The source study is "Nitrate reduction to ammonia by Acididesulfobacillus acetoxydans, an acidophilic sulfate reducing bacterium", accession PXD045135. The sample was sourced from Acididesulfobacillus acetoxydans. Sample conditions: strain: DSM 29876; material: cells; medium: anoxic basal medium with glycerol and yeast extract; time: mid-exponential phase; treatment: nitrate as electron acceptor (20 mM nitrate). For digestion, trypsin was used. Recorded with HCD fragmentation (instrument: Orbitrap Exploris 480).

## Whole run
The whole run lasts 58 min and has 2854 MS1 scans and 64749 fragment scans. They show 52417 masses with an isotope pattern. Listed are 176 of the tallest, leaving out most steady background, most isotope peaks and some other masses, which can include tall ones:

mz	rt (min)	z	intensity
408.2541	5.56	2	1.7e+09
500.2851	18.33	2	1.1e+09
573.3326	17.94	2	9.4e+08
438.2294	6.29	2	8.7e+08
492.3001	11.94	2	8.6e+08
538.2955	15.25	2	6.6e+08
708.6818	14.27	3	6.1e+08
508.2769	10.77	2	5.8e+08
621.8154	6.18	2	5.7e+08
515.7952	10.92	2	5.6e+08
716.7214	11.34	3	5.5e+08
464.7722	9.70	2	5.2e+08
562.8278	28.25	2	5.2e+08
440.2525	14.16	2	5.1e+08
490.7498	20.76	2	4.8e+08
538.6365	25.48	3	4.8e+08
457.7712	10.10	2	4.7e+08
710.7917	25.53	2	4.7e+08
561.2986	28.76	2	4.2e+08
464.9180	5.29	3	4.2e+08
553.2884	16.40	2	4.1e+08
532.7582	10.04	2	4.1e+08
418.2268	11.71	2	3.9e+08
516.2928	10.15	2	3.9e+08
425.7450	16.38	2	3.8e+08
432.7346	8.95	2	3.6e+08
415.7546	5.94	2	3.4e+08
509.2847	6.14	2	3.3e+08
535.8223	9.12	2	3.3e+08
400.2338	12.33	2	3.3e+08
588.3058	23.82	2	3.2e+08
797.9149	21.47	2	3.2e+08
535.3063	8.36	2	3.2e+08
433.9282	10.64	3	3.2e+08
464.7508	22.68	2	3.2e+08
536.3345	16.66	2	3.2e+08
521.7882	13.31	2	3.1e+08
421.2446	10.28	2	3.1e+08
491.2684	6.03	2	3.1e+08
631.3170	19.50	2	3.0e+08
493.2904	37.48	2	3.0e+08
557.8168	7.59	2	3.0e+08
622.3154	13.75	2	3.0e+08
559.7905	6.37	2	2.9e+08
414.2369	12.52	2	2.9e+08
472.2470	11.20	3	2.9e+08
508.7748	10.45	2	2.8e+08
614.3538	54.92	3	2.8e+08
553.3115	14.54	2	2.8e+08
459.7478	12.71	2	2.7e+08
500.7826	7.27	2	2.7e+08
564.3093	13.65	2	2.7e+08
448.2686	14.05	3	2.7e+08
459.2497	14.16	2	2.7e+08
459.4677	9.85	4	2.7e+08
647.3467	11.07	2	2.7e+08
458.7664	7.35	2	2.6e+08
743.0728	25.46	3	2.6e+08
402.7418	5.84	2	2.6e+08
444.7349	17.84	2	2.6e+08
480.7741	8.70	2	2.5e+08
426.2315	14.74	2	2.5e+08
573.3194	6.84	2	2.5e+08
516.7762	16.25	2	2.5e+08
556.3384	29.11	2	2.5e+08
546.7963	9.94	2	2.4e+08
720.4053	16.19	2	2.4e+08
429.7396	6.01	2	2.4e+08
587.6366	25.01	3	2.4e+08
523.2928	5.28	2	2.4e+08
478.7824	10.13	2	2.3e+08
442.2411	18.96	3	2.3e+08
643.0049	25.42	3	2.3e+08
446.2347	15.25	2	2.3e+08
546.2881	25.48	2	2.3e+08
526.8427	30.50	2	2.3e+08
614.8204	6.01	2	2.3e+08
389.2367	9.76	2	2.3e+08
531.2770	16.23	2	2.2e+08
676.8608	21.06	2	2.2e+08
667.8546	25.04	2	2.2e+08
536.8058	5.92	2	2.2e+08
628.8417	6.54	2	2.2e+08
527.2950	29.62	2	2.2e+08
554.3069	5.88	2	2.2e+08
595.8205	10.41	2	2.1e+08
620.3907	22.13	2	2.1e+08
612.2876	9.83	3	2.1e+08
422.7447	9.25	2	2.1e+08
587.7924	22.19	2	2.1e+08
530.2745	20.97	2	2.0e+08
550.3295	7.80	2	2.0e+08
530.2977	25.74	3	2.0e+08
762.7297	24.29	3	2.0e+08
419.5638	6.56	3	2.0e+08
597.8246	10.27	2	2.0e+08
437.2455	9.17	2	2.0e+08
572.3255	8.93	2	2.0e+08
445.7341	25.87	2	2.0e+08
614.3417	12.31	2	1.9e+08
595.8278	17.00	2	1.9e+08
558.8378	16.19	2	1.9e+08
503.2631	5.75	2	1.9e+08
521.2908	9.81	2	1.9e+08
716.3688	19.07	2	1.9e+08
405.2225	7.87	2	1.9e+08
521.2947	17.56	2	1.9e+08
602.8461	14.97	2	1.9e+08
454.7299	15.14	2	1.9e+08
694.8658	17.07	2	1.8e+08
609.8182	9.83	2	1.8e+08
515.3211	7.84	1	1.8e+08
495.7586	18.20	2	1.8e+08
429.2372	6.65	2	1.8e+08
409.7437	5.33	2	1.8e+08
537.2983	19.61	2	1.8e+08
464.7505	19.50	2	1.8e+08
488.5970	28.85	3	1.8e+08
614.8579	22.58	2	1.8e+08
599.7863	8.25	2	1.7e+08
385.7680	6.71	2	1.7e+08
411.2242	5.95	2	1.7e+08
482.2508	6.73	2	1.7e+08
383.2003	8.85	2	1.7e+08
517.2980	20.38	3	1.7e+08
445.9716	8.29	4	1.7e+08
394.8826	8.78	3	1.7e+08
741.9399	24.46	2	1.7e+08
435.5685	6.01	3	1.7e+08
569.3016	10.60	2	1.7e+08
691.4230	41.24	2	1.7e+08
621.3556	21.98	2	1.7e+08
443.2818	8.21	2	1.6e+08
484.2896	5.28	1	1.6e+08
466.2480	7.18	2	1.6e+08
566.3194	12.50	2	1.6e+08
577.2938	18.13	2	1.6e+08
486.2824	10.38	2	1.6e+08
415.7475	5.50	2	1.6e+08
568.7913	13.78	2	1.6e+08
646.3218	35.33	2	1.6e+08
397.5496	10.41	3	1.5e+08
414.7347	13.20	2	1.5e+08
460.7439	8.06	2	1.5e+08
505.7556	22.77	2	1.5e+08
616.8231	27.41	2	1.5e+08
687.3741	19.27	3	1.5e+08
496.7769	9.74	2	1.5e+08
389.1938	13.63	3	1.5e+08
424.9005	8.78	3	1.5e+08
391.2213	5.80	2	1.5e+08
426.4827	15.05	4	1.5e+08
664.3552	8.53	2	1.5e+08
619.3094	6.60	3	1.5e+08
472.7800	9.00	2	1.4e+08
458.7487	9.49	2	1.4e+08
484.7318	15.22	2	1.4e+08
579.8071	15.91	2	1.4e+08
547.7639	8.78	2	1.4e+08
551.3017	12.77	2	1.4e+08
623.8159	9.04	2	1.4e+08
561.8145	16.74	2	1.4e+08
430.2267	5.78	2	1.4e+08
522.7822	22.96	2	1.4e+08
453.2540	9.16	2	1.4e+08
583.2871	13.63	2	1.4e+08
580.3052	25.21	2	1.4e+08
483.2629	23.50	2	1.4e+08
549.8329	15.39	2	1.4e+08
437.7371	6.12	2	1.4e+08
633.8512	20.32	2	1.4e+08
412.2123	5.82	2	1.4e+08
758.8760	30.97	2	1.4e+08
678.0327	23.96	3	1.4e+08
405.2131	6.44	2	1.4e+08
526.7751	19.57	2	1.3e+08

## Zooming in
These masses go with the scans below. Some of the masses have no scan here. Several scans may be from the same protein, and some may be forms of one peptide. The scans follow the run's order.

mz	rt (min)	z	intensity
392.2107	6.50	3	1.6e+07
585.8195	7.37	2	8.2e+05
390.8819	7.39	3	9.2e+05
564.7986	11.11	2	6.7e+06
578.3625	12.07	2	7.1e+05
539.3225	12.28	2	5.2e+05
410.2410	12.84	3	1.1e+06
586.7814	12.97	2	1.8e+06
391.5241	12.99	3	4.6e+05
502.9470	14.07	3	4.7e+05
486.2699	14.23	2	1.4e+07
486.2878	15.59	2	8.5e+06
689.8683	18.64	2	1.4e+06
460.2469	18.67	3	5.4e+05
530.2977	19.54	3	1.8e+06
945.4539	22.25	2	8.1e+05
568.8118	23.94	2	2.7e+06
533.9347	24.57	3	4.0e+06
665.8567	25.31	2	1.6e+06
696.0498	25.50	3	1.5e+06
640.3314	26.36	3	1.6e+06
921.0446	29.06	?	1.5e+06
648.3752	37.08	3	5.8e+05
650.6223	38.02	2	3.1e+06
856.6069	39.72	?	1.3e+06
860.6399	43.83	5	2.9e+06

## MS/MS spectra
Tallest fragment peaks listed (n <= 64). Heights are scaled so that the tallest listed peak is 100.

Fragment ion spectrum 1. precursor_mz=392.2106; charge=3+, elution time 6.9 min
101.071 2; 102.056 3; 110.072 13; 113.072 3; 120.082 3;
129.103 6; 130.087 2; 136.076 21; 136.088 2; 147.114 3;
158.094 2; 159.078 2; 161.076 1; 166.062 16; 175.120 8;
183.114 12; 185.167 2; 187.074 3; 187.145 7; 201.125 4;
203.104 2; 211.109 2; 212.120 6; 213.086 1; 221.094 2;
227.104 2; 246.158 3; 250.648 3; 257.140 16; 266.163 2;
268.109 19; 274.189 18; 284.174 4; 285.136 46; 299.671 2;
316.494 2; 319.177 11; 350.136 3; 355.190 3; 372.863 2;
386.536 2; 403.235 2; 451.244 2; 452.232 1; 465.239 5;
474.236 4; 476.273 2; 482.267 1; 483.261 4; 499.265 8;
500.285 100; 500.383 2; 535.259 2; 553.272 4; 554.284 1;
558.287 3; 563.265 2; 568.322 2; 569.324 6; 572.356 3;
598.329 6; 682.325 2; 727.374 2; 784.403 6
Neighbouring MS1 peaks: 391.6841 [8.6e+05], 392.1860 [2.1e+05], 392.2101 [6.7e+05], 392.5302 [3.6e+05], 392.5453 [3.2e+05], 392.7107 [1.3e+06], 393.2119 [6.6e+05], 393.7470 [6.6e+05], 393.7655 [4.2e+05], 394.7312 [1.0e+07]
Peaks accounted for: none
Rank 1: unassigned

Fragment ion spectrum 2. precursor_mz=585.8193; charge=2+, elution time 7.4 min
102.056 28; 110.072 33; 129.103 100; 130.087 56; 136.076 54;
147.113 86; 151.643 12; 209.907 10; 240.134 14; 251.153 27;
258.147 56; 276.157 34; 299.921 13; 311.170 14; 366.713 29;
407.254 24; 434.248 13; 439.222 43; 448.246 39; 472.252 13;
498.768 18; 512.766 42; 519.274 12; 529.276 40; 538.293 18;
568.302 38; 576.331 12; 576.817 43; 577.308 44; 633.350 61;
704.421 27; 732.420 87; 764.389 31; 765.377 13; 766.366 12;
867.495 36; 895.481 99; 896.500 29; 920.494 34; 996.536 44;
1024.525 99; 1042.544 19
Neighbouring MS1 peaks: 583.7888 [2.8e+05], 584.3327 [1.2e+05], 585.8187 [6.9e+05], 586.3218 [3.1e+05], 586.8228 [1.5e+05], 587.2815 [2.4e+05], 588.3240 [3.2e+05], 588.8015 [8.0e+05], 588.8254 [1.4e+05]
Peaks accounted for:
| m/z | ion |
|---|---|
| 147.113 | y1+ |
| 276.157 | y2+ |
| 439.222 | y3+ |
| 538.293 | y4+ |
| 764.389 | y6+ |
| 920.494 | y7+ |
| 529.276 | y8++ |
| 251.153 | b2+ |
| 407.254 | b3+ |
| 633.350 | b5+ |
| 732.420 | b6+ |
| 366.713 | b6++ |
| 895.481 | b7+ |
| 448.246 | b7++ |
| 1024.525 | b8+ |
| 512.766 | b8++ |
| 129.103 | y1-H2O+ |
| 130.087 | y1-NH3+ |
| 258.147 | y2-H2O+ |
| 704.421 | a6+ |
| 867.495 | a7+ |
| 996.536 | a8+ |
| 576.817 | p-H2O++ |
| 577.308 | p-NH3++ |
| 102.056 | Imm-E |
| 110.072 | Imm-H |
| 136.076 | Imm-Y |
Rank 1: LHRPEVYEK, confident, 99%

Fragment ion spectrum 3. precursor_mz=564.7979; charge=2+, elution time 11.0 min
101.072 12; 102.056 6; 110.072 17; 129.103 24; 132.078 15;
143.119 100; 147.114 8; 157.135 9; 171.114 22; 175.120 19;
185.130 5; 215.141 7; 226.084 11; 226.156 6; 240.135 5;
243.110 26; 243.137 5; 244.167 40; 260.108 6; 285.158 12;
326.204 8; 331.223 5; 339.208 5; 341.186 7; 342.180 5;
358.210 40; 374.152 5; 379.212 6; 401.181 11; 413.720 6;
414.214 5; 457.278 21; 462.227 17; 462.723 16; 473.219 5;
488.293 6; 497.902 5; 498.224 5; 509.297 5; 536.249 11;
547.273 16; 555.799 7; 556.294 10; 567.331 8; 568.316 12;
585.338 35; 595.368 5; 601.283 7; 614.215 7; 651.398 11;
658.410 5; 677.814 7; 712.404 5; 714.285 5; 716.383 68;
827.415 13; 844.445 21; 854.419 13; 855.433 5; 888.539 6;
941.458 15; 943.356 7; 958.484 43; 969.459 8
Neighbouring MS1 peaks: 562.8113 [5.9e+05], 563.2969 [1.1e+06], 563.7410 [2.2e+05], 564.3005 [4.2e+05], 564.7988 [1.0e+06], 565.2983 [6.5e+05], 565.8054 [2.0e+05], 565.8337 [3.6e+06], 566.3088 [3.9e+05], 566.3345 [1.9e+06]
Peaks accounted for:
| m/z | ion |
|---|---|
| 147.114 | y1+ |
| 244.167 | y2+ |
| 358.210 | y3+ |
| 457.278 | y4+ |
| 585.338 | y5+ |
| 716.383 | y6+ |
| 844.445 | y7+ |
| 958.484 | y8+ |
| 171.114 | b2+ |
| 285.158 | b3+ |
| 129.103 | y1-H2O+ |
| 226.156 | y2-H2O+ |
| 341.186 | y3-NH3+ |
| 568.316 | y5-NH3+ |
| 827.415 | y7-NH3+ |
| 414.214 | y7-NH3++ |
| 941.458 | y8-NH3+ |
| 143.119 | a2+ |
| 555.799 | p-H2O++ |
| 243.110 | int(NQ) |
| 260.108 | int(QM) |
| 342.180 | int(QVN) |
| 374.152 | int(NQM) |
| 473.219 | int(MQVN) |
| 101.072 | Imm-Q |
Rank 1: GINQMQVNPK, confident, 99%

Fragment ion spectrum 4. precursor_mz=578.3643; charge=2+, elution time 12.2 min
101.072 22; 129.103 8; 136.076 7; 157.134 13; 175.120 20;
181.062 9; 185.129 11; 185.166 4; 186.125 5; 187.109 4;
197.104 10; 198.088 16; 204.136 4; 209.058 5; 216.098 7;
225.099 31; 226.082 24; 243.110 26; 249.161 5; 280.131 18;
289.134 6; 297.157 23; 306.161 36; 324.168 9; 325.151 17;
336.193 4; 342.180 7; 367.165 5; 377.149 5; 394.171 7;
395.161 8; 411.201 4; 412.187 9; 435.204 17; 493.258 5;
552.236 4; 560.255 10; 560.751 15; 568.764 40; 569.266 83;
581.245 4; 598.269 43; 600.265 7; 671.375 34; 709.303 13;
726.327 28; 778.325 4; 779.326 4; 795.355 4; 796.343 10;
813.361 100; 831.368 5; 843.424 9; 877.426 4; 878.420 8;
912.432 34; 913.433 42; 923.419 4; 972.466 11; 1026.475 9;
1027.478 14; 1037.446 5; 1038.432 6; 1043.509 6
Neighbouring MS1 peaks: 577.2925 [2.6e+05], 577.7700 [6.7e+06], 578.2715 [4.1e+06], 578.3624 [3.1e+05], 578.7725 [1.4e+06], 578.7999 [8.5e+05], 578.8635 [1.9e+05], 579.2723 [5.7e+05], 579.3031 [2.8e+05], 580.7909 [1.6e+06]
Peaks accounted for:
| m/z | ion |
|---|---|
| 204.136 | y2+ |
| 129.103 | y1-H2O+ |
| 186.125 | y2-H2O+ |
| 187.109 | y2-NH3+ |
| 185.166 | a2+ |
Rank 1: VLDKANIVVGK, possible, 60% or something else, possible, 40%
Probably mixed in: QNVSQYEMR, 2+, precursor 577.77. Ions: y1+ 175.120, b2+ 243.110, y2+ 306.161, b3+ 342.180, y3+ 435.204, y4+ 598.269, y5+ 726.327, y6+ 813.361

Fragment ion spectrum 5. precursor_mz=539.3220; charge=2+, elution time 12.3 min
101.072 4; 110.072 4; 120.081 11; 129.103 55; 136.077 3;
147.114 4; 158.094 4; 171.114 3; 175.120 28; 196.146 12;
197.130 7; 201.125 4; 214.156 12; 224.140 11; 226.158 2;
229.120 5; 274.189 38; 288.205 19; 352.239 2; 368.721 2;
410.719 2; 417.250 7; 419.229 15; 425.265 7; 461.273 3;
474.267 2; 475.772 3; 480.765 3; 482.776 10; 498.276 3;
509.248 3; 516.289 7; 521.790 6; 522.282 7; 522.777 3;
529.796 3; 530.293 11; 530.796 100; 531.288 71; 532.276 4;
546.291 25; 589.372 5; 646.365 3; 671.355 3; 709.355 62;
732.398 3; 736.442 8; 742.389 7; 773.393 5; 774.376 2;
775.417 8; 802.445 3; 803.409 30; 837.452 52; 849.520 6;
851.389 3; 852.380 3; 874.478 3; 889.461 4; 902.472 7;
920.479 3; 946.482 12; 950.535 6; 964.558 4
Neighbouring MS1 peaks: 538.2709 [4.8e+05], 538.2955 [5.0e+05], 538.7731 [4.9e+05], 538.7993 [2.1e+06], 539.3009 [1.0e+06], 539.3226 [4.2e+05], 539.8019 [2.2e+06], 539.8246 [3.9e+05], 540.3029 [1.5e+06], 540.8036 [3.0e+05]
Peaks accounted for:
| m/z | ion |
|---|---|
| 147.114 | y1+ |
| 461.273 | y4+ |
| 589.372 | y5+ |
| 736.442 | y6+ |
| 368.721 | y6++ |
| 849.520 | y7+ |
| 425.265 | y7++ |
| 964.558 | y8+ |
| 482.776 | y8++ |
| 229.120 | b2+ |
| 732.398 | b6+ |
| 129.103 | y1-H2O+ |
| 474.267 | y8-NH3++ |
| 201.125 | a2+ |
| 120.081 | Imm-F |
Rank 1: LDLFKDKAK, confident, 99%

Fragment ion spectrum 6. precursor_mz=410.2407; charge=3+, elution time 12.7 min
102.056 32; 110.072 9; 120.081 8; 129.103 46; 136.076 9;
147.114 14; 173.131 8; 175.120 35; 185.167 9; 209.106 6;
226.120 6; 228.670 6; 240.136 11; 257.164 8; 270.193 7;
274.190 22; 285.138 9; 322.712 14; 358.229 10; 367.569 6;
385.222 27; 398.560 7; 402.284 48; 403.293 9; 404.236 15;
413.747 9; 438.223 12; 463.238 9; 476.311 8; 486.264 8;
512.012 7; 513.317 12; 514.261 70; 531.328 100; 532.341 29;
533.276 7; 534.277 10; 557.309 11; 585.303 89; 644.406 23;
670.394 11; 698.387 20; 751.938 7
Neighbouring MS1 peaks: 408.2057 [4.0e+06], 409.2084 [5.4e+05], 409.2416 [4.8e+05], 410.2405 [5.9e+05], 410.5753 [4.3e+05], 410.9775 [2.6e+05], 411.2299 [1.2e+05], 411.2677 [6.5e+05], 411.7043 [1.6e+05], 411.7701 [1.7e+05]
Peaks accounted for:
| m/z | ion |
|---|---|
| 175.120 | y1+ |
| 274.190 | y2+ |
| 402.284 | y3+ |
| 531.328 | y4+ |
| 644.406 | y5+ |
| 322.712 | y5++ |
| 358.229 | y6++ |
| 270.193 | b2+ |
| 385.222 | b3+ |
| 514.261 | b4+ |
| 585.303 | b5+ |
| 698.387 | b6+ |
| 257.164 | y2-NH3+ |
| 513.317 | y4-H2O+ |
| 413.747 | y7-H2O++ |
| 557.309 | a5+ |
| 670.394 | a6+ |
| 404.236 | p-H2O+++ |
| 102.056 | Imm-E |
Rank 1: RLDEALEKVR, confident, 99%

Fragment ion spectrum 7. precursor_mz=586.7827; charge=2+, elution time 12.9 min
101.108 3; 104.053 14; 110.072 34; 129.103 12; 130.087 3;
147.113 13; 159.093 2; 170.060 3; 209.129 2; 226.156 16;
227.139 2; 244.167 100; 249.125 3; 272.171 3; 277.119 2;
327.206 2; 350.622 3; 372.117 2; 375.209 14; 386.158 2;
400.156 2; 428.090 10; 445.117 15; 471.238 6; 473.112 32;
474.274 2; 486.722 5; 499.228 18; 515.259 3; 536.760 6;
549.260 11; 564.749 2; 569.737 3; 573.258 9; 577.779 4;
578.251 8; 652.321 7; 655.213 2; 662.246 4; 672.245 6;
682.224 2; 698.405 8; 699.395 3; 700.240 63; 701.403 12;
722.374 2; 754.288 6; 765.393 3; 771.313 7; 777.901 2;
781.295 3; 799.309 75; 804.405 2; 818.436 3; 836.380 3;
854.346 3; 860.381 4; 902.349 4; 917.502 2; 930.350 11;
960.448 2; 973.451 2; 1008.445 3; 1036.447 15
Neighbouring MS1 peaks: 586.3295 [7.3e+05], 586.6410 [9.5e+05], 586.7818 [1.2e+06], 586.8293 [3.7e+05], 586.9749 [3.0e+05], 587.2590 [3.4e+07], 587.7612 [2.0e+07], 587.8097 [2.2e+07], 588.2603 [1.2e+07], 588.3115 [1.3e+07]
Peaks accounted for:
| m/z | ion |
|---|---|
| 272.171 | y2+ |
| 515.259 | y4+ |
| 652.321 | y5+ |
| 765.393 | y6+ |
| 277.119 | b2+ |
| 249.125 | a2+ |
| 577.779 | p-H2O++ |
| 104.053 | Imm-M |
| 110.072 | Imm-H |
Rank 1: EFMIHNEPR, probable, 90%

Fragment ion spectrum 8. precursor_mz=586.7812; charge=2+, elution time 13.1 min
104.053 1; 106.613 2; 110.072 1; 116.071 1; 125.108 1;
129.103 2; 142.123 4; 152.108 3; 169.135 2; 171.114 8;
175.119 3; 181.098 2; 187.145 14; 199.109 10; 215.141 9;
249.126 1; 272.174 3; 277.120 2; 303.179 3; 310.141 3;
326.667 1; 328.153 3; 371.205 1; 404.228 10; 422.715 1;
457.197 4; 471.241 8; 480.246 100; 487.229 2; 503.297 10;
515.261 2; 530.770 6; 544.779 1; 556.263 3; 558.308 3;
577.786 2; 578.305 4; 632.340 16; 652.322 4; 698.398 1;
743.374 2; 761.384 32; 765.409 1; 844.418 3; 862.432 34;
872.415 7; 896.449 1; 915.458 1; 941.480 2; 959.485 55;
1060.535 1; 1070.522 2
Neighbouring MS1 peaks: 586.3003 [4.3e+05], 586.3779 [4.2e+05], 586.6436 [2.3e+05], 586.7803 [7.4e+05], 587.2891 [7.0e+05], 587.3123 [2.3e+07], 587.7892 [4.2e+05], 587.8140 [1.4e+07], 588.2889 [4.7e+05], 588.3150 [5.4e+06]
Same precursor as scan 7 and at about the same time. Recurring here: scan 7's b2+, y2+, y4+, y5+ and y6+.
Peaks accounted for:
| m/z | ion |
|---|---|
| 175.119 | y1+ |
| 272.174 | y2+ |
| 515.261 | y4+ |
| 652.322 | y5+ |
| 326.667 | y5++ |
| 765.409 | y6+ |
| 896.449 | y7+ |
| 277.120 | b2+ |
| 249.126 | a2+ |
| 104.053 | Imm-M |
| 110.072 | Imm-H |
Rank 1: EFMIHNEPR, probable, 90%
Probably mixed in: LTPTEEVTGAR, 2+, precursor 587.31. Ions: b2+ 215.141, y3+ 303.179, y4+ 404.228, y5+ 503.297, y6+ 632.340, y7+ 761.384, y8+ 862.432, y9+ 959.485, y10+ 1060.535

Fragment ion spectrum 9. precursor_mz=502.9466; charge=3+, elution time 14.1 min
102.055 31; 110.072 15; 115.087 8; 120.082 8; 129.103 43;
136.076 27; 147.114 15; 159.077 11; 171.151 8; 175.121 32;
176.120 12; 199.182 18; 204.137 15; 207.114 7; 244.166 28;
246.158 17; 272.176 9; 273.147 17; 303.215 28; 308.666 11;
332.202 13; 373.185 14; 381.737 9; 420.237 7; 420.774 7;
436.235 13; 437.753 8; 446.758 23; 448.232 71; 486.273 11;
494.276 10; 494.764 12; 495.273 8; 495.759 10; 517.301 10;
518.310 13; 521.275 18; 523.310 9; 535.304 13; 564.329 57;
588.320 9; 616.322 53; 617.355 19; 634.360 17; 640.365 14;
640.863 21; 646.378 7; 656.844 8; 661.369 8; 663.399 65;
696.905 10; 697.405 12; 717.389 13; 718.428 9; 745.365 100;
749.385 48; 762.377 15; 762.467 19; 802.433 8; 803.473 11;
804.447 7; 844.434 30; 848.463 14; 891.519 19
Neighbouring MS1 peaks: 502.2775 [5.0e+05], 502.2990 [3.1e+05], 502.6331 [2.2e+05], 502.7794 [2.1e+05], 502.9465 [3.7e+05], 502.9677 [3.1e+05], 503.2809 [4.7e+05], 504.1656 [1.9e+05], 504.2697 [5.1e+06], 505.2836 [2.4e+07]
Peaks accounted for:
| m/z | ion |
|---|---|
| 147.114 | y1+ |
| 303.215 | y2+ |
| 564.329 | y4+ |
| 663.399 | y5+ |
| 332.202 | y5++ |
| 762.467 | y6+ |
| 381.737 | y6++ |
| 891.519 | y7+ |
| 448.232 | b3+ |
| 273.147 | b4++ |
| 616.322 | b5+ |
| 308.666 | b5++ |
| 745.365 | b6+ |
| 373.185 | b6++ |
| 844.434 | b7+ |
| 129.103 | y1-H2O+ |
| 646.378 | y5-NH3+ |
| 420.237 | a3+ |
| 102.055 | Imm-E |
| 120.082 | Imm-F |
| 136.076 | Imm-Y |
Rank 1: RQYPAEVVNFRK, confident, 99%

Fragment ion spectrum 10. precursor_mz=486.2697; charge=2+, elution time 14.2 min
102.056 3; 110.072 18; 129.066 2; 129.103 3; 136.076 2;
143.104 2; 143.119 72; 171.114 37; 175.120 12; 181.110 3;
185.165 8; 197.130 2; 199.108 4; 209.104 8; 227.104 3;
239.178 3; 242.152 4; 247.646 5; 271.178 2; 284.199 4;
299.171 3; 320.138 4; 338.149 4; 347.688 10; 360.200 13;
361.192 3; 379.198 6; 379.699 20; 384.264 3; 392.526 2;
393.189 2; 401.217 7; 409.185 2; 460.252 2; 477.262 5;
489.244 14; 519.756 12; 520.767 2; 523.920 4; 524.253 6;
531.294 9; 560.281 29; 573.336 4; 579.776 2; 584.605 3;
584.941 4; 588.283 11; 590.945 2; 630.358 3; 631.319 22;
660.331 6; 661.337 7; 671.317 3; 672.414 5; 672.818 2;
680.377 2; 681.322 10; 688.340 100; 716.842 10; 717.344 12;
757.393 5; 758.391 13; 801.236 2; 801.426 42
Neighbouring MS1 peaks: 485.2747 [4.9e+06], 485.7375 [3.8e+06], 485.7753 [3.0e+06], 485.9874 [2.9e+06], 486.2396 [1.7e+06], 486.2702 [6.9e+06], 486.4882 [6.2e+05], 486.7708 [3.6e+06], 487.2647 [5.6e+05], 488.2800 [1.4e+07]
Peaks accounted for:
| m/z | ion |
|---|---|
| 175.120 | y1+ |
| 360.200 | y3+ |
| 489.244 | y4+ |
| 560.281 | y5+ |
| 631.319 | y6+ |
| 688.340 | y7+ |
| 801.426 | y8+ |
| 401.217 | y8++ |
| 171.114 | b2+ |
| 284.199 | b3+ |
| 671.317 | y7-NH3+ |
| 143.119 | a2+ |
| 477.262 | p-H2O++ |
| 129.066 | int(GA) |
| 242.152 | int(LGA) |
| 102.056 | Imm-E |
Rank 1: GILGAAEGQR, confident, 99%

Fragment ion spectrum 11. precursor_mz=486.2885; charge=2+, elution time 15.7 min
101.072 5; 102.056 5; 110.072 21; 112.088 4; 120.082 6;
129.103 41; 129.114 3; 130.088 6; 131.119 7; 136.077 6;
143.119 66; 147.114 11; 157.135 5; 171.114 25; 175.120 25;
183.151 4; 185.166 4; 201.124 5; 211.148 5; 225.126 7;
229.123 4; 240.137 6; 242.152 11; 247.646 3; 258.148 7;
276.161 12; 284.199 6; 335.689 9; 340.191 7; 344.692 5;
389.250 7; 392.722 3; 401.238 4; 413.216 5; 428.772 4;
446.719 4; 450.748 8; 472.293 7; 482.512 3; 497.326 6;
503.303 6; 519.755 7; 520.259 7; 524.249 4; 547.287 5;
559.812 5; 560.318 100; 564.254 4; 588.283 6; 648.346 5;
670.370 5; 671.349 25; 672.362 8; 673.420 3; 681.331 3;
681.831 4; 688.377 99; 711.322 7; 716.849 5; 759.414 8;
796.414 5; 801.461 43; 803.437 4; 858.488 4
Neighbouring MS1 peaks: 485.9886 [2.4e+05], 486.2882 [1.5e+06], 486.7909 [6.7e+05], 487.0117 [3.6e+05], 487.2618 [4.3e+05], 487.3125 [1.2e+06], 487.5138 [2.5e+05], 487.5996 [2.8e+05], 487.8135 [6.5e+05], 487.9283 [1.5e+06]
Peaks accounted for:
| m/z | ion |
|---|---|
| 175.120 | y1+ |
| 389.250 | y3+ |
| 503.303 | y4+ |
| 560.318 | y5+ |
| 688.377 | y6+ |
| 344.692 | y6++ |
| 801.461 | y7+ |
| 401.238 | y7++ |
| 171.114 | b2+ |
| 284.199 | b3+ |
| 670.370 | y6-H2O+ |
| 671.349 | y6-NH3+ |
| 335.689 | y6-H2O++ |
| 392.722 | y7-NH3++ |
| 143.119 | a2+ |
| 242.152 | int(IQ) |
| 413.216 | int(IQGN) |
| 101.072 | Imm-Q |
| 112.088 | Imm-R-NH3 |
| 129.114 | Imm-R |
Rank 1: GIIQGNLTR, confident, 99%

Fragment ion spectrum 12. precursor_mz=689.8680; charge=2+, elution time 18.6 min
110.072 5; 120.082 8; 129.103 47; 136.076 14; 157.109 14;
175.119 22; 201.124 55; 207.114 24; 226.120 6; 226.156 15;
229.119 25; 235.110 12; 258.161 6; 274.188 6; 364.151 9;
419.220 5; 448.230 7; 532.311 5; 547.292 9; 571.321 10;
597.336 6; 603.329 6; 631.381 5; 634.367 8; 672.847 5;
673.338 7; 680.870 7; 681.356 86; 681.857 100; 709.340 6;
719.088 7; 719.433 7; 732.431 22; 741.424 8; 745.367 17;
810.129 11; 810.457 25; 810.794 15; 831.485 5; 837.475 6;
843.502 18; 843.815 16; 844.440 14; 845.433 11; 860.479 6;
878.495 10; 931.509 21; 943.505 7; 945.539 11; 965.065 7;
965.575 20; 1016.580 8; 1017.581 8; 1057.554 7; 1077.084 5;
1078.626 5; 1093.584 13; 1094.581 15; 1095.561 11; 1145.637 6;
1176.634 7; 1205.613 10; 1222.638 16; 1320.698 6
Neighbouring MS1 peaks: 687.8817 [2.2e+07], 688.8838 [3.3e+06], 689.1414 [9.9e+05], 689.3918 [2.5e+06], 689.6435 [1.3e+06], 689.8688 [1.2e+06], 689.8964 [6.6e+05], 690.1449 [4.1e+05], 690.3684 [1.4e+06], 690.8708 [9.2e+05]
Relative to scan 9, the neutral mass is about 128.10 Da lighter. The peaks in common include scan 9's b3+, b6+ and b7+. Shifted by that mass: scan 9's y2+ to 175.119 (y1+ here), y6+ to 634.367 (y5+ here).
Peaks accounted for:
| m/z | ion |
|---|---|
| 175.119 | y1+ |
| 634.367 | y5+ |
| 931.509 | y8+ |
| 1094.581 | y9+ |
| 1222.638 | y10+ |
| 448.230 | b3+ |
| 745.367 | b6+ |
| 844.440 | b7+ |
| 943.505 | b8+ |
| 1057.554 | b9+ |
| 157.109 | y1-H2O+ |
| 1205.613 | y10-NH3+ |
| 680.870 | p-H2O++ |
| 681.356 | p-NH3++ |
| 120.082 | Imm-F |
| 136.076 | Imm-Y |
| 681.857 | p-NH3++ 13C |
Rank 1: RQYPAEVVNFR, confident, 99%

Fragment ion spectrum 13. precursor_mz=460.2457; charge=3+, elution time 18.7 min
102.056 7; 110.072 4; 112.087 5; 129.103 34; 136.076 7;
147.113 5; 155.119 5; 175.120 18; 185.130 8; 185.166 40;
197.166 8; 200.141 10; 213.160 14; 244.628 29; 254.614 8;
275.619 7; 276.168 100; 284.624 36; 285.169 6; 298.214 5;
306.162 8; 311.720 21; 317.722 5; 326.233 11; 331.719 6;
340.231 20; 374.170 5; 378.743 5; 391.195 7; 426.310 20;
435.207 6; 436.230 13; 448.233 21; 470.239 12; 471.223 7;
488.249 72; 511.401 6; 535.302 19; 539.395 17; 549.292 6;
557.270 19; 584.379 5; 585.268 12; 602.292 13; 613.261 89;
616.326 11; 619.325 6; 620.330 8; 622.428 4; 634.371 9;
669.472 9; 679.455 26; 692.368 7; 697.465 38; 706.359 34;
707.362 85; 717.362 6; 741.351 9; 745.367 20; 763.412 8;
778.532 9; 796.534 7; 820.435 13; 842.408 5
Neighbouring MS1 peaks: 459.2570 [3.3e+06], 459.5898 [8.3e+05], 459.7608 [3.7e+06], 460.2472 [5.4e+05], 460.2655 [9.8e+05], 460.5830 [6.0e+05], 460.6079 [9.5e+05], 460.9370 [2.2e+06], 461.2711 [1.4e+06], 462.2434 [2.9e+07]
The same neutral mass as scan 12, in a different charge state and at about the same time. Recurring here: that scan's b3+, b6+, y1+ and y5+.
Peaks accounted for:
| m/z | ion |
|---|---|
| 175.120 | y1+ |
| 436.230 | y3+ |
| 535.302 | y4+ |
| 634.371 | y5+ |
| 763.412 | y6+ |
| 285.169 | b2+ |
| 448.233 | b3+ |
| 616.326 | b5+ |
| 745.367 | b6+ |
| 102.056 | Imm-E |
| 112.087 | Imm-R-NH3 |
| 136.076 | Imm-Y |
Rank 1: RQYPAEVVNFR, probable, 90%

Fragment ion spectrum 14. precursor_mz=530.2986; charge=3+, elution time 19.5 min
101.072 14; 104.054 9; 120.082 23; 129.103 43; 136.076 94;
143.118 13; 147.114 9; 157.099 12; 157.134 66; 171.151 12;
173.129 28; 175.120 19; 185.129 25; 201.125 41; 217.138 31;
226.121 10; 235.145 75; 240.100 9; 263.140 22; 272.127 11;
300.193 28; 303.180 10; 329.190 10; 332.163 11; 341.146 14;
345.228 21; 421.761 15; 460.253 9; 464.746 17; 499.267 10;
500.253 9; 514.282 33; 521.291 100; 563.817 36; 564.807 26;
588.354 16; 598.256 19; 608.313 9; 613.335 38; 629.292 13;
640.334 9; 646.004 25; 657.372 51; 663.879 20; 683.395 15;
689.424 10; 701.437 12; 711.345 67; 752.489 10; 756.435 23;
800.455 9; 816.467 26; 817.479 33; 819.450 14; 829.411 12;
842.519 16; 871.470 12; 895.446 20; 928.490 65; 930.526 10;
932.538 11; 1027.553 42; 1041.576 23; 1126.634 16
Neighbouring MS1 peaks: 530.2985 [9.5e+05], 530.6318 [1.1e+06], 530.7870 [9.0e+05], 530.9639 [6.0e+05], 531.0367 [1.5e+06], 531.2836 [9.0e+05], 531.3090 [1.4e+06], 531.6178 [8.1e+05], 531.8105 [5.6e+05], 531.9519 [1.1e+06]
Peaks accounted for:
| m/z | ion |
|---|---|
| 175.120 | y1+ |
| 303.180 | y2+ |
| 657.372 | y5+ |
| 329.190 | y5++ |
| 756.435 | y6+ |
| 871.470 | y7+ |
| 928.490 | y8+ |
| 464.746 | y8++ |
| 1027.553 | y9+ |
| 514.282 | y9++ |
| 1126.634 | y10+ |
| 563.817 | y10++ |
| 663.879 | y12++ |
| 263.140 | b2+ |
| 332.163 | b3-H2O+ |
| 235.145 | a2+ |
| 272.127 | int(VGD) |
| 300.193 | int(SIV) |
| 101.072 | Imm-Q |
| 136.076 | Imm-Y |
Rank 1: VYSIVVGDVPKEQR, confident, 99%
Probably mixed in: ALLDRNPDPSPQDIKDGIR, 4+, precursor 530.79. Ions: b2+ 185.129, y3+ 345.228, y4+ 460.253, y5+ 588.354, y6+ 701.437, y7+ 816.467, y9+ 1041.576

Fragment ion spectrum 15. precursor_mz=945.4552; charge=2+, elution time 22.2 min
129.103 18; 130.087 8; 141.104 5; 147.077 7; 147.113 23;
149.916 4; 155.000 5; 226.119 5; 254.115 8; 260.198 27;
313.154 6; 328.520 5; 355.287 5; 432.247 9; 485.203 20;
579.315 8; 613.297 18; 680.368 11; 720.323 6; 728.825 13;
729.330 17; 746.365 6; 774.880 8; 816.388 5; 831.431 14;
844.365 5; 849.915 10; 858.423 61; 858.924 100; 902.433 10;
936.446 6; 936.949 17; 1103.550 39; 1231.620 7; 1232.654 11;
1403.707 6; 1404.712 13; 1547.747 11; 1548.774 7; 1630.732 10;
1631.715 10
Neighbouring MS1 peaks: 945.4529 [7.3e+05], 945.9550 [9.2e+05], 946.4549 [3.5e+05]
Peaks accounted for:
| m/z | ion |
|---|---|
| 147.113 | y1+ |
| 260.198 | y2+ |
| 432.247 | y4+ |
| 579.315 | y5+ |
| 680.368 | y6+ |
| 1103.550 | y9+ |
| 1231.620 | y10+ |
| 1403.707 | y12+ |
| 1547.747 | y14+ |
| 858.423 | y16++ |
| 1630.732 | b16+ |
| 129.103 | y1-H2O+ |
| 130.087 | y1-NH3+ |
| 849.915 | y16-NH3++ |
| 254.115 | b3-H2O+ |
| 147.077 | a2+ |
| 936.446 | p-H2O++ |
| 936.949 | p-NH3++ |
| 226.119 | int(PAG) |
| 313.154 | int(SPAG) |
| 485.203 | int(PAGSGD) |
| 729.330 | int(PYYTFG) |
| 858.924 | y16++ 13C |
Rank 1: SSPAGSGDKPYYTFGDIK, confident, 99%

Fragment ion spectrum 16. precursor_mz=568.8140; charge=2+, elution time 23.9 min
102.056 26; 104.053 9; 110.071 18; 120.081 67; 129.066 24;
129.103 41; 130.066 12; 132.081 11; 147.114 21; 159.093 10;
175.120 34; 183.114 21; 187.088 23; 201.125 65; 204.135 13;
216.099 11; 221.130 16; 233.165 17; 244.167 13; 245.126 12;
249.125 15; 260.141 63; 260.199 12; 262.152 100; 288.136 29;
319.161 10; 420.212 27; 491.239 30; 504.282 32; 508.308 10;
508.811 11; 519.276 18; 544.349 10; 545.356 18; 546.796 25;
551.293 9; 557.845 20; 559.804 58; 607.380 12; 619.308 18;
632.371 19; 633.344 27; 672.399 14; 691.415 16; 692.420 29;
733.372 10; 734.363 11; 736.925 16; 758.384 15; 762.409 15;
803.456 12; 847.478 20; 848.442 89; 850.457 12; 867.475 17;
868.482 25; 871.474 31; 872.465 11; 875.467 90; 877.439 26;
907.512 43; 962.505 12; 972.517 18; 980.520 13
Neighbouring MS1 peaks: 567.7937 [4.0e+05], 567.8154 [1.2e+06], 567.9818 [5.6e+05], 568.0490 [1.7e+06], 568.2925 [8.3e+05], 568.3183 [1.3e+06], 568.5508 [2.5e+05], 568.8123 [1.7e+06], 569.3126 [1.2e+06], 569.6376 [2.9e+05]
Peaks accounted for:
| m/z | ion |
|---|---|
| 175.120 | y1+ |
| 262.152 | y2+ |
| 504.282 | y4+ |
| 619.308 | y5+ |
| 249.125 | b2+ |
| 633.344 | b5+ |
| 875.467 | b7+ |
| 962.505 | b8+ |
| 245.126 | y2-NH3+ |
| 758.384 | y6-NH3+ |
| 871.474 | y7-NH3+ |
| 972.517 | y8-NH3+ |
| 221.130 | a2+ |
| 847.478 | a7+ |
| 559.804 | p-H2O++ |
| 102.056 | Imm-E |
| 120.081 | Imm-F |
Rank 1: FTLRDLESR, probable, 90%

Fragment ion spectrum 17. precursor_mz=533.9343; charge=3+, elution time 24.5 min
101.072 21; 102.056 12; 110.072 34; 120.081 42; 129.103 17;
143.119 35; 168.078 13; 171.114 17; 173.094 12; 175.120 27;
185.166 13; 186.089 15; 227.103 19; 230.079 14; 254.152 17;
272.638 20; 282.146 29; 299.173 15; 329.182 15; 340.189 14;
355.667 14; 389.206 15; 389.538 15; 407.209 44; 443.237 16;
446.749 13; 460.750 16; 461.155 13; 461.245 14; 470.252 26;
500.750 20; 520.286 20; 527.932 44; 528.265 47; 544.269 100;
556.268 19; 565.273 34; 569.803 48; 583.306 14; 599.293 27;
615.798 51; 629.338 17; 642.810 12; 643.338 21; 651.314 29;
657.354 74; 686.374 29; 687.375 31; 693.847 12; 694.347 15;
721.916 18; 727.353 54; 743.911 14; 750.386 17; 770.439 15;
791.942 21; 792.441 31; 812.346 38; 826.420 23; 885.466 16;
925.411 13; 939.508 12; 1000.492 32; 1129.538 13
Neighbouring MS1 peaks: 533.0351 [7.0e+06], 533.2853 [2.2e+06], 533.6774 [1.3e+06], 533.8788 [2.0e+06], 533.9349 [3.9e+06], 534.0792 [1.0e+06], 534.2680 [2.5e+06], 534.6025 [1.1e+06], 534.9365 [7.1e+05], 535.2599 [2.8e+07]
Peaks accounted for:
| m/z | ion |
|---|---|
| 175.120 | y1+ |
| 407.209 | y3+ |
| 544.269 | y4+ |
| 272.638 | y4++ |
| 657.354 | y5+ |
| 329.182 | y5++ |
| 770.439 | y6+ |
| 885.466 | y7+ |
| 443.237 | y7++ |
| 1000.492 | y8+ |
| 500.750 | y8++ |
| 1129.538 | y9+ |
| 565.273 | y9++ |
| 615.798 | y10++ |
| 651.314 | y11++ |
| 186.089 | b2+ |
| 299.173 | b3+ |
| 556.268 | y9-H2O++ |
| 168.078 | b2-H2O+ |
| 282.146 | b3-NH3+ |
| 812.346 | b8-H2O+ |
| 101.072 | a1+ |
| 527.932 | p-H2O+++ |
| 173.094 | int(AT) |
| 461.155 | int(TEDD) |
| 102.056 | Imm-E |
| 110.072 | Imm-H |
| 528.265 | p-H2O+++ 13C |
Rank 1: QGLATEDDILHTMR, confident, 99%
Probably mixed in: IGAGHLHPHFAFVDPELVQESHAR, 5+, precursor 533.68. Ions: b2+ 171.114, y4+ 470.252, y5+ 599.293, b7+ 686.374, y6+ 727.353, y7+ 826.420, y8+ 939.508

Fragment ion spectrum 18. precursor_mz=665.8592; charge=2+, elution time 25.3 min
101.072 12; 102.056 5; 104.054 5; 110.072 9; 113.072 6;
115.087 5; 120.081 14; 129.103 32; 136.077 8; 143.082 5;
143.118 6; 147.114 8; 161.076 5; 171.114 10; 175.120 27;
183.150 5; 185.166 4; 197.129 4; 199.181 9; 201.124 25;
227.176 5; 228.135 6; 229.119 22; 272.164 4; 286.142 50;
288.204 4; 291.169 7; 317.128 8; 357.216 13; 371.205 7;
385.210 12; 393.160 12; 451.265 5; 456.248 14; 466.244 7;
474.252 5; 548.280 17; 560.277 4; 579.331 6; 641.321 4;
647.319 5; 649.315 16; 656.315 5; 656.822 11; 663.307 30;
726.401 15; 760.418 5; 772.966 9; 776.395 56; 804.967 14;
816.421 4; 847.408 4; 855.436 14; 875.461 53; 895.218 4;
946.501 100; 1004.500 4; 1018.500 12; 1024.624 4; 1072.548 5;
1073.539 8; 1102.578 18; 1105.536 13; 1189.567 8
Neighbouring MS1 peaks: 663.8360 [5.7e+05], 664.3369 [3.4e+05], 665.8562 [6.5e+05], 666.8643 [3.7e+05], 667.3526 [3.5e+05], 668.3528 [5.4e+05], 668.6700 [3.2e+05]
Peaks accounted for:
| m/z | ion |
|---|---|
| 175.120 | y1+ |
| 548.280 | y5+ |
| 663.307 | y6+ |
| 776.395 | y7+ |
| 875.461 | y8+ |
| 946.501 | y9+ |
| 229.119 | b2+ |
| 286.142 | b3+ |
| 385.210 | b4+ |
| 456.248 | b5+ |
| 201.124 | a2+ |
| 357.216 | a4+ |
| 143.118 | int(LG-CO) |
| 171.114 | int(LG) |
| 228.135 | int(GVA) |
Rank 1: DLGVAVLDNSTAR, confident, 99%

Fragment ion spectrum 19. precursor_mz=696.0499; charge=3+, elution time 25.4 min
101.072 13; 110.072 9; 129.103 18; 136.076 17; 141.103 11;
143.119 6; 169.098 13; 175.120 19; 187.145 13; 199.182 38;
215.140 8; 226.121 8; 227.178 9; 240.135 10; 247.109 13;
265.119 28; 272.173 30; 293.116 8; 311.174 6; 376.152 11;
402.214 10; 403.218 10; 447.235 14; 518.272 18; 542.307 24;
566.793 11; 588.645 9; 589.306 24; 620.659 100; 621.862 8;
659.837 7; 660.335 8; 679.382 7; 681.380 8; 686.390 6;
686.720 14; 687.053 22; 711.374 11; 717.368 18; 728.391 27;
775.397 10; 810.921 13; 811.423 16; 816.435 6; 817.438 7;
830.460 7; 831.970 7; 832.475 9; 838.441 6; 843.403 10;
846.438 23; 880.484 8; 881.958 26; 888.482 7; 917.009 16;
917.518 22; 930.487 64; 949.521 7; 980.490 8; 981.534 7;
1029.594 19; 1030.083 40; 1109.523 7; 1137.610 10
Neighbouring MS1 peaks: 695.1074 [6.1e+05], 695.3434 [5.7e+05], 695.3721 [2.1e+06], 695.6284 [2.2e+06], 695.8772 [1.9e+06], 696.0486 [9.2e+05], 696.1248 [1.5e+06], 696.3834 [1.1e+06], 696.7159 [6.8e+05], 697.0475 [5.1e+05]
Peaks accounted for:
| m/z | ion |
|---|---|
| 175.120 | y1+ |
| 542.307 | y5+ |
| 728.391 | y6+ |
| 980.490 | y8+ |
| 1109.523 | y9+ |
| 711.374 | y12++ |
| 775.397 | y13++ |
| 810.921 | y14++ |
| 846.438 | y15++ |
| 881.958 | y16++ |
| 930.487 | y17++ |
| 620.659 | y17+++ |
| 227.178 | b2+ |
| 199.182 | a2+ |
| 240.135 | int(PAA) |
| 311.174 | int(PAAA) |
| 101.072 | Imm-Q |
| 110.072 | Imm-H |
| 811.423 | y14++ 13C |
Rank 1: LLPAAAQALKEHDWPGNVR, confident, 99%
Probably mixed in: EYTLTNPQGLHARPASLLVQAAGQSR, 4+, precursor 695.37. Ions: b2+ 293.116, y4+ 447.235, y5+ 518.272, y6+ 589.306, y7+ 717.368, y8+ 816.435

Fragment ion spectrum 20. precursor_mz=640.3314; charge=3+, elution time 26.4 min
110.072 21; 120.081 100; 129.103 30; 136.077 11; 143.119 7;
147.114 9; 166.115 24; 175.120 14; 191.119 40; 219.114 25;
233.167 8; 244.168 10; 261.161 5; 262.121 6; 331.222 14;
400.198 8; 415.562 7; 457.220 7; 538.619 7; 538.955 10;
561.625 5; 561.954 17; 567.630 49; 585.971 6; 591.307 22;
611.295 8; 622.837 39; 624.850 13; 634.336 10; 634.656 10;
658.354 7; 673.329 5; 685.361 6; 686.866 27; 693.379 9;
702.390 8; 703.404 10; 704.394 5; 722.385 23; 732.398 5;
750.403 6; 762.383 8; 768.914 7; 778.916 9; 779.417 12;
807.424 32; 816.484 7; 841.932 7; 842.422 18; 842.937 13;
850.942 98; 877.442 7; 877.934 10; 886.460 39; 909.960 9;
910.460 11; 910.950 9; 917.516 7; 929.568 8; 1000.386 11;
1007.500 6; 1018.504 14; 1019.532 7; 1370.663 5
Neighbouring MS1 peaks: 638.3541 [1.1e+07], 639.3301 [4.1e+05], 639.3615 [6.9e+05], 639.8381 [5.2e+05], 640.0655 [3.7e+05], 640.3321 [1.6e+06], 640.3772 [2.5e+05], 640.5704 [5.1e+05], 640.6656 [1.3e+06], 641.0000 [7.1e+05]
Peaks accounted for:
| m/z | ion |
|---|---|
| 175.120 | y1+ |
| 331.222 | y2+ |
| 166.115 | y2++ |
| 624.850 | y10++ |
| 693.379 | y11++ |
| 750.403 | y12++ |
| 778.916 | y13++ |
| 807.424 | y14++ |
| 538.619 | y14+++ |
| 850.942 | y15++ |
| 567.630 | y15+++ |
| 886.460 | y16++ |
| 591.307 | y16+++ |
| 219.114 | b2+ |
| 658.354 | y5-H2O+ |
| 841.932 | y15-H2O++ |
| 842.422 | y15-NH3++ |
| 191.119 | a2+ |
| 634.656 | p-NH3+++ |
| 233.167 | int(FL-CO) |
| 261.161 | int(FL) |
| 110.072 | Imm-H |
| 120.081 | Imm-F |
| 538.955 | y14+++ 13C |
| 779.417 | y13++ 13C |
Rank 1: FASGGNHAFLQLMVDRR, confident, 99%

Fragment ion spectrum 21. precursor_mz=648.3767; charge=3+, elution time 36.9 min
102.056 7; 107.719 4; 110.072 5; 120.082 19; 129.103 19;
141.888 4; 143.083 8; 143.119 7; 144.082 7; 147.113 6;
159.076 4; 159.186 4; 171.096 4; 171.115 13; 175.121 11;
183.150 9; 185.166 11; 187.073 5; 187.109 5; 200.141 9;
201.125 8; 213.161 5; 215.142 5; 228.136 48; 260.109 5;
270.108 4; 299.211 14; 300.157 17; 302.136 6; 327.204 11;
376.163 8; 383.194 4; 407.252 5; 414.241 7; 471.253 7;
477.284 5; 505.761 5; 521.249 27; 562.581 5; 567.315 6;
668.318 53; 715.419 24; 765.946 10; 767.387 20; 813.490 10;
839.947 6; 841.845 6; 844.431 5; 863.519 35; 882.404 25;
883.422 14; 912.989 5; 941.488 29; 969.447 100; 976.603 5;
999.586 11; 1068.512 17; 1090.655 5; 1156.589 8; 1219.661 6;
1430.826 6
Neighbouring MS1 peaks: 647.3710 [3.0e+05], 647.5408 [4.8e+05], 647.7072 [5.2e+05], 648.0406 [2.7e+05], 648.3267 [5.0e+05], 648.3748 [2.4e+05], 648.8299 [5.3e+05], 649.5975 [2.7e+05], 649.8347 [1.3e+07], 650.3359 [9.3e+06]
Peaks accounted for:
| m/z | ion |
|---|---|
| 175.121 | y1+ |
| 863.519 | y7+ |
| 976.603 | y8+ |
| 1090.655 | y9+ |
| 715.419 | y12++ |
| 765.946 | y13++ |
| 171.115 | b2+ |
| 300.157 | b3+ |
| 143.119 | a2+ |
| 102.056 | Imm-E |
| 110.072 | Imm-H |
Rank 1: IGELTPLENLPLHIEVR, confident, 99%

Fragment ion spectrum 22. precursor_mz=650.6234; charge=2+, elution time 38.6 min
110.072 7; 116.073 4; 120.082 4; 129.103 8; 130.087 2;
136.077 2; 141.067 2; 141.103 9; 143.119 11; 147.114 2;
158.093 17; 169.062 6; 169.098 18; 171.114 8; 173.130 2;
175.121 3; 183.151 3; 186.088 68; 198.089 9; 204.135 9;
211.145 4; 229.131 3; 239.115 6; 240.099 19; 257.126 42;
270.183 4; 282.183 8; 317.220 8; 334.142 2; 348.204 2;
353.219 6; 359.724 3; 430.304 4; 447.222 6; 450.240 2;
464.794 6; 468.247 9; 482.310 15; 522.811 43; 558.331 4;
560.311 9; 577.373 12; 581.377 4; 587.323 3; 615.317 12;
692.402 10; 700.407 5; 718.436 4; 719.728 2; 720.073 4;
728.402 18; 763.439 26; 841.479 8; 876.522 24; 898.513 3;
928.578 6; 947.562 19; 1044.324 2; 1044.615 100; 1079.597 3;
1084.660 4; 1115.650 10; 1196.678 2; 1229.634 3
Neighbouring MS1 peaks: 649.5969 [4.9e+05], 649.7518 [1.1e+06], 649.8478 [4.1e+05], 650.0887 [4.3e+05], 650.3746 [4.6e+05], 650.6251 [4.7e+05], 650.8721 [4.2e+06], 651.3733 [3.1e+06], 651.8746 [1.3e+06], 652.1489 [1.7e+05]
Peaks accounted for: none
Rank 1: unknown
A peptide near this m/z would explain some peaks: NAAPAIADFLLGK, 2+, precursor 650.87. Ions: y1+ 147.114, b2+ 186.088, y2+ 204.135, b3+ 257.126, y3+ 317.220, y4+ 430.304, y5+ 577.373, y6+ 692.402, y7+ 763.439, y8+ 876.522, y9+ 947.562, y10+ 1044.615, y11+ 1115.650

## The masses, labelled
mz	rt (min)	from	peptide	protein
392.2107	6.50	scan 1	not assigned	-
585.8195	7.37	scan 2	LHRPEVYEK	argC
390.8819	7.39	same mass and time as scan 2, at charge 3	LHRPEVYEK	argC
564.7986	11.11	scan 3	GINQMQVNPK	Type II secretion system protein E (A0A8S0VX44)
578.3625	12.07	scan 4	VLDKANIVVGK (uncertain)	Type II secretion system protein E (A0A8S0VX44), if the peptide is right
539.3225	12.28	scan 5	LDLFKDKAK	ATP-grasp 4 super protein (A0A8S0X6B1)
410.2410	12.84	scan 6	RLDEALEKVR	Stage 0 sporulation protein A homolog (A0A8S0Y1J3)
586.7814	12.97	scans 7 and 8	EFMIHNEPR	ATP-grasp 4 super protein (A0A8S0X6B1)
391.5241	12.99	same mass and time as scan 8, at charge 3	EFMIHNEPR	ATP-grasp 4 super protein (A0A8S0X6B1)
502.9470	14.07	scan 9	RQYPAEVVNFRK	ATP-grasp 4 super protein (A0A8S0X6B1)
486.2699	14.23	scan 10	GILGAAEGQR	Type II secretion system protein E (A0A8S0VX44)
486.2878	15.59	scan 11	GIIQGNLTR	ATP-grasp 4 super protein (A0A8S0X6B1)
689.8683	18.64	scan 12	RQYPAEVVNFR	ATP-grasp 4 super protein (A0A8S0X6B1)
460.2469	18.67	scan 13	RQYPAEVVNFR	ATP-grasp 4 super protein (A0A8S0X6B1)
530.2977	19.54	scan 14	VYSIVVGDVPKEQR	ATP-grasp 4 super protein (A0A8S0X6B1)
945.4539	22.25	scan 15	SSPAGSGDKPYYTFGDIK	Arginine utilization regulatory protein RocR (A0A8S0WWD0)
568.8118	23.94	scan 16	FTLRDLESR	Stage 0 sporulation protein A homolog (A0A8S0Y1J3)
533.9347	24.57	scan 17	QGLATEDDILHTMR	Type II secretion system protein E (A0A8S0VX44)
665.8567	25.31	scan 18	DLGVAVLDNSTAR	ATP-grasp 4 super protein (A0A8S0X6B1)
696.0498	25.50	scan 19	LLPAAAQALKEHDWPGNVR	Arginine utilization regulatory protein RocR (A0A8S0WWD0)
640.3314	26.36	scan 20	FASGGNHAFLQLMVDRR	argC
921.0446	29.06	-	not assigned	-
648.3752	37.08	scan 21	IGELTPLENLPLHIEVR	ATP-grasp 4 super protein (A0A8S0X6B1)
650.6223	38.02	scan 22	not assigned	-
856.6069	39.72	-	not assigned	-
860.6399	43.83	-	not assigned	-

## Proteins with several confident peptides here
- Scans 2 and 20: 2 peptides of N-acetyl-gamma-glutamyl-phosphate reductase (argC, A0A8S0Y235). These scans cover residues 100-108 and 282-298 of its 342 residues.
- Scans 3, 10 and 17: 3 peptides of Type II secretion system protein E (DEACI_1506, A0A8S0VX44). These scans cover residues 46-59, 486-495 and 597-606 of its 690 residues. Scan 4 may belong here too.
- Scans 5, 7, 8, 9, 11, 12, 13, 14, 18 and 21: 8 peptides of ATP-grasp 4 super protein (DEACI_2861, A0A8S0X6B1). These scans cover residues 19-31, 82-90, 162-173, 223-231, 239-255, 312-325 and 383-391 of its 395 residues.
- Scans 6 and 16: 2 peptides of Stage 0 sporulation protein A homolog (DEACI_0141, A0A8S0Y1J3). These scans cover residues 109-118 and 185-193 of its 252 residues.
- Scans 15 and 19: 2 peptides of Arginine utilization regulatory protein RocR (DEACI_0843, A0A8S0WWD0). These scans cover residues 148-165 and 363-381 of its 536 residues.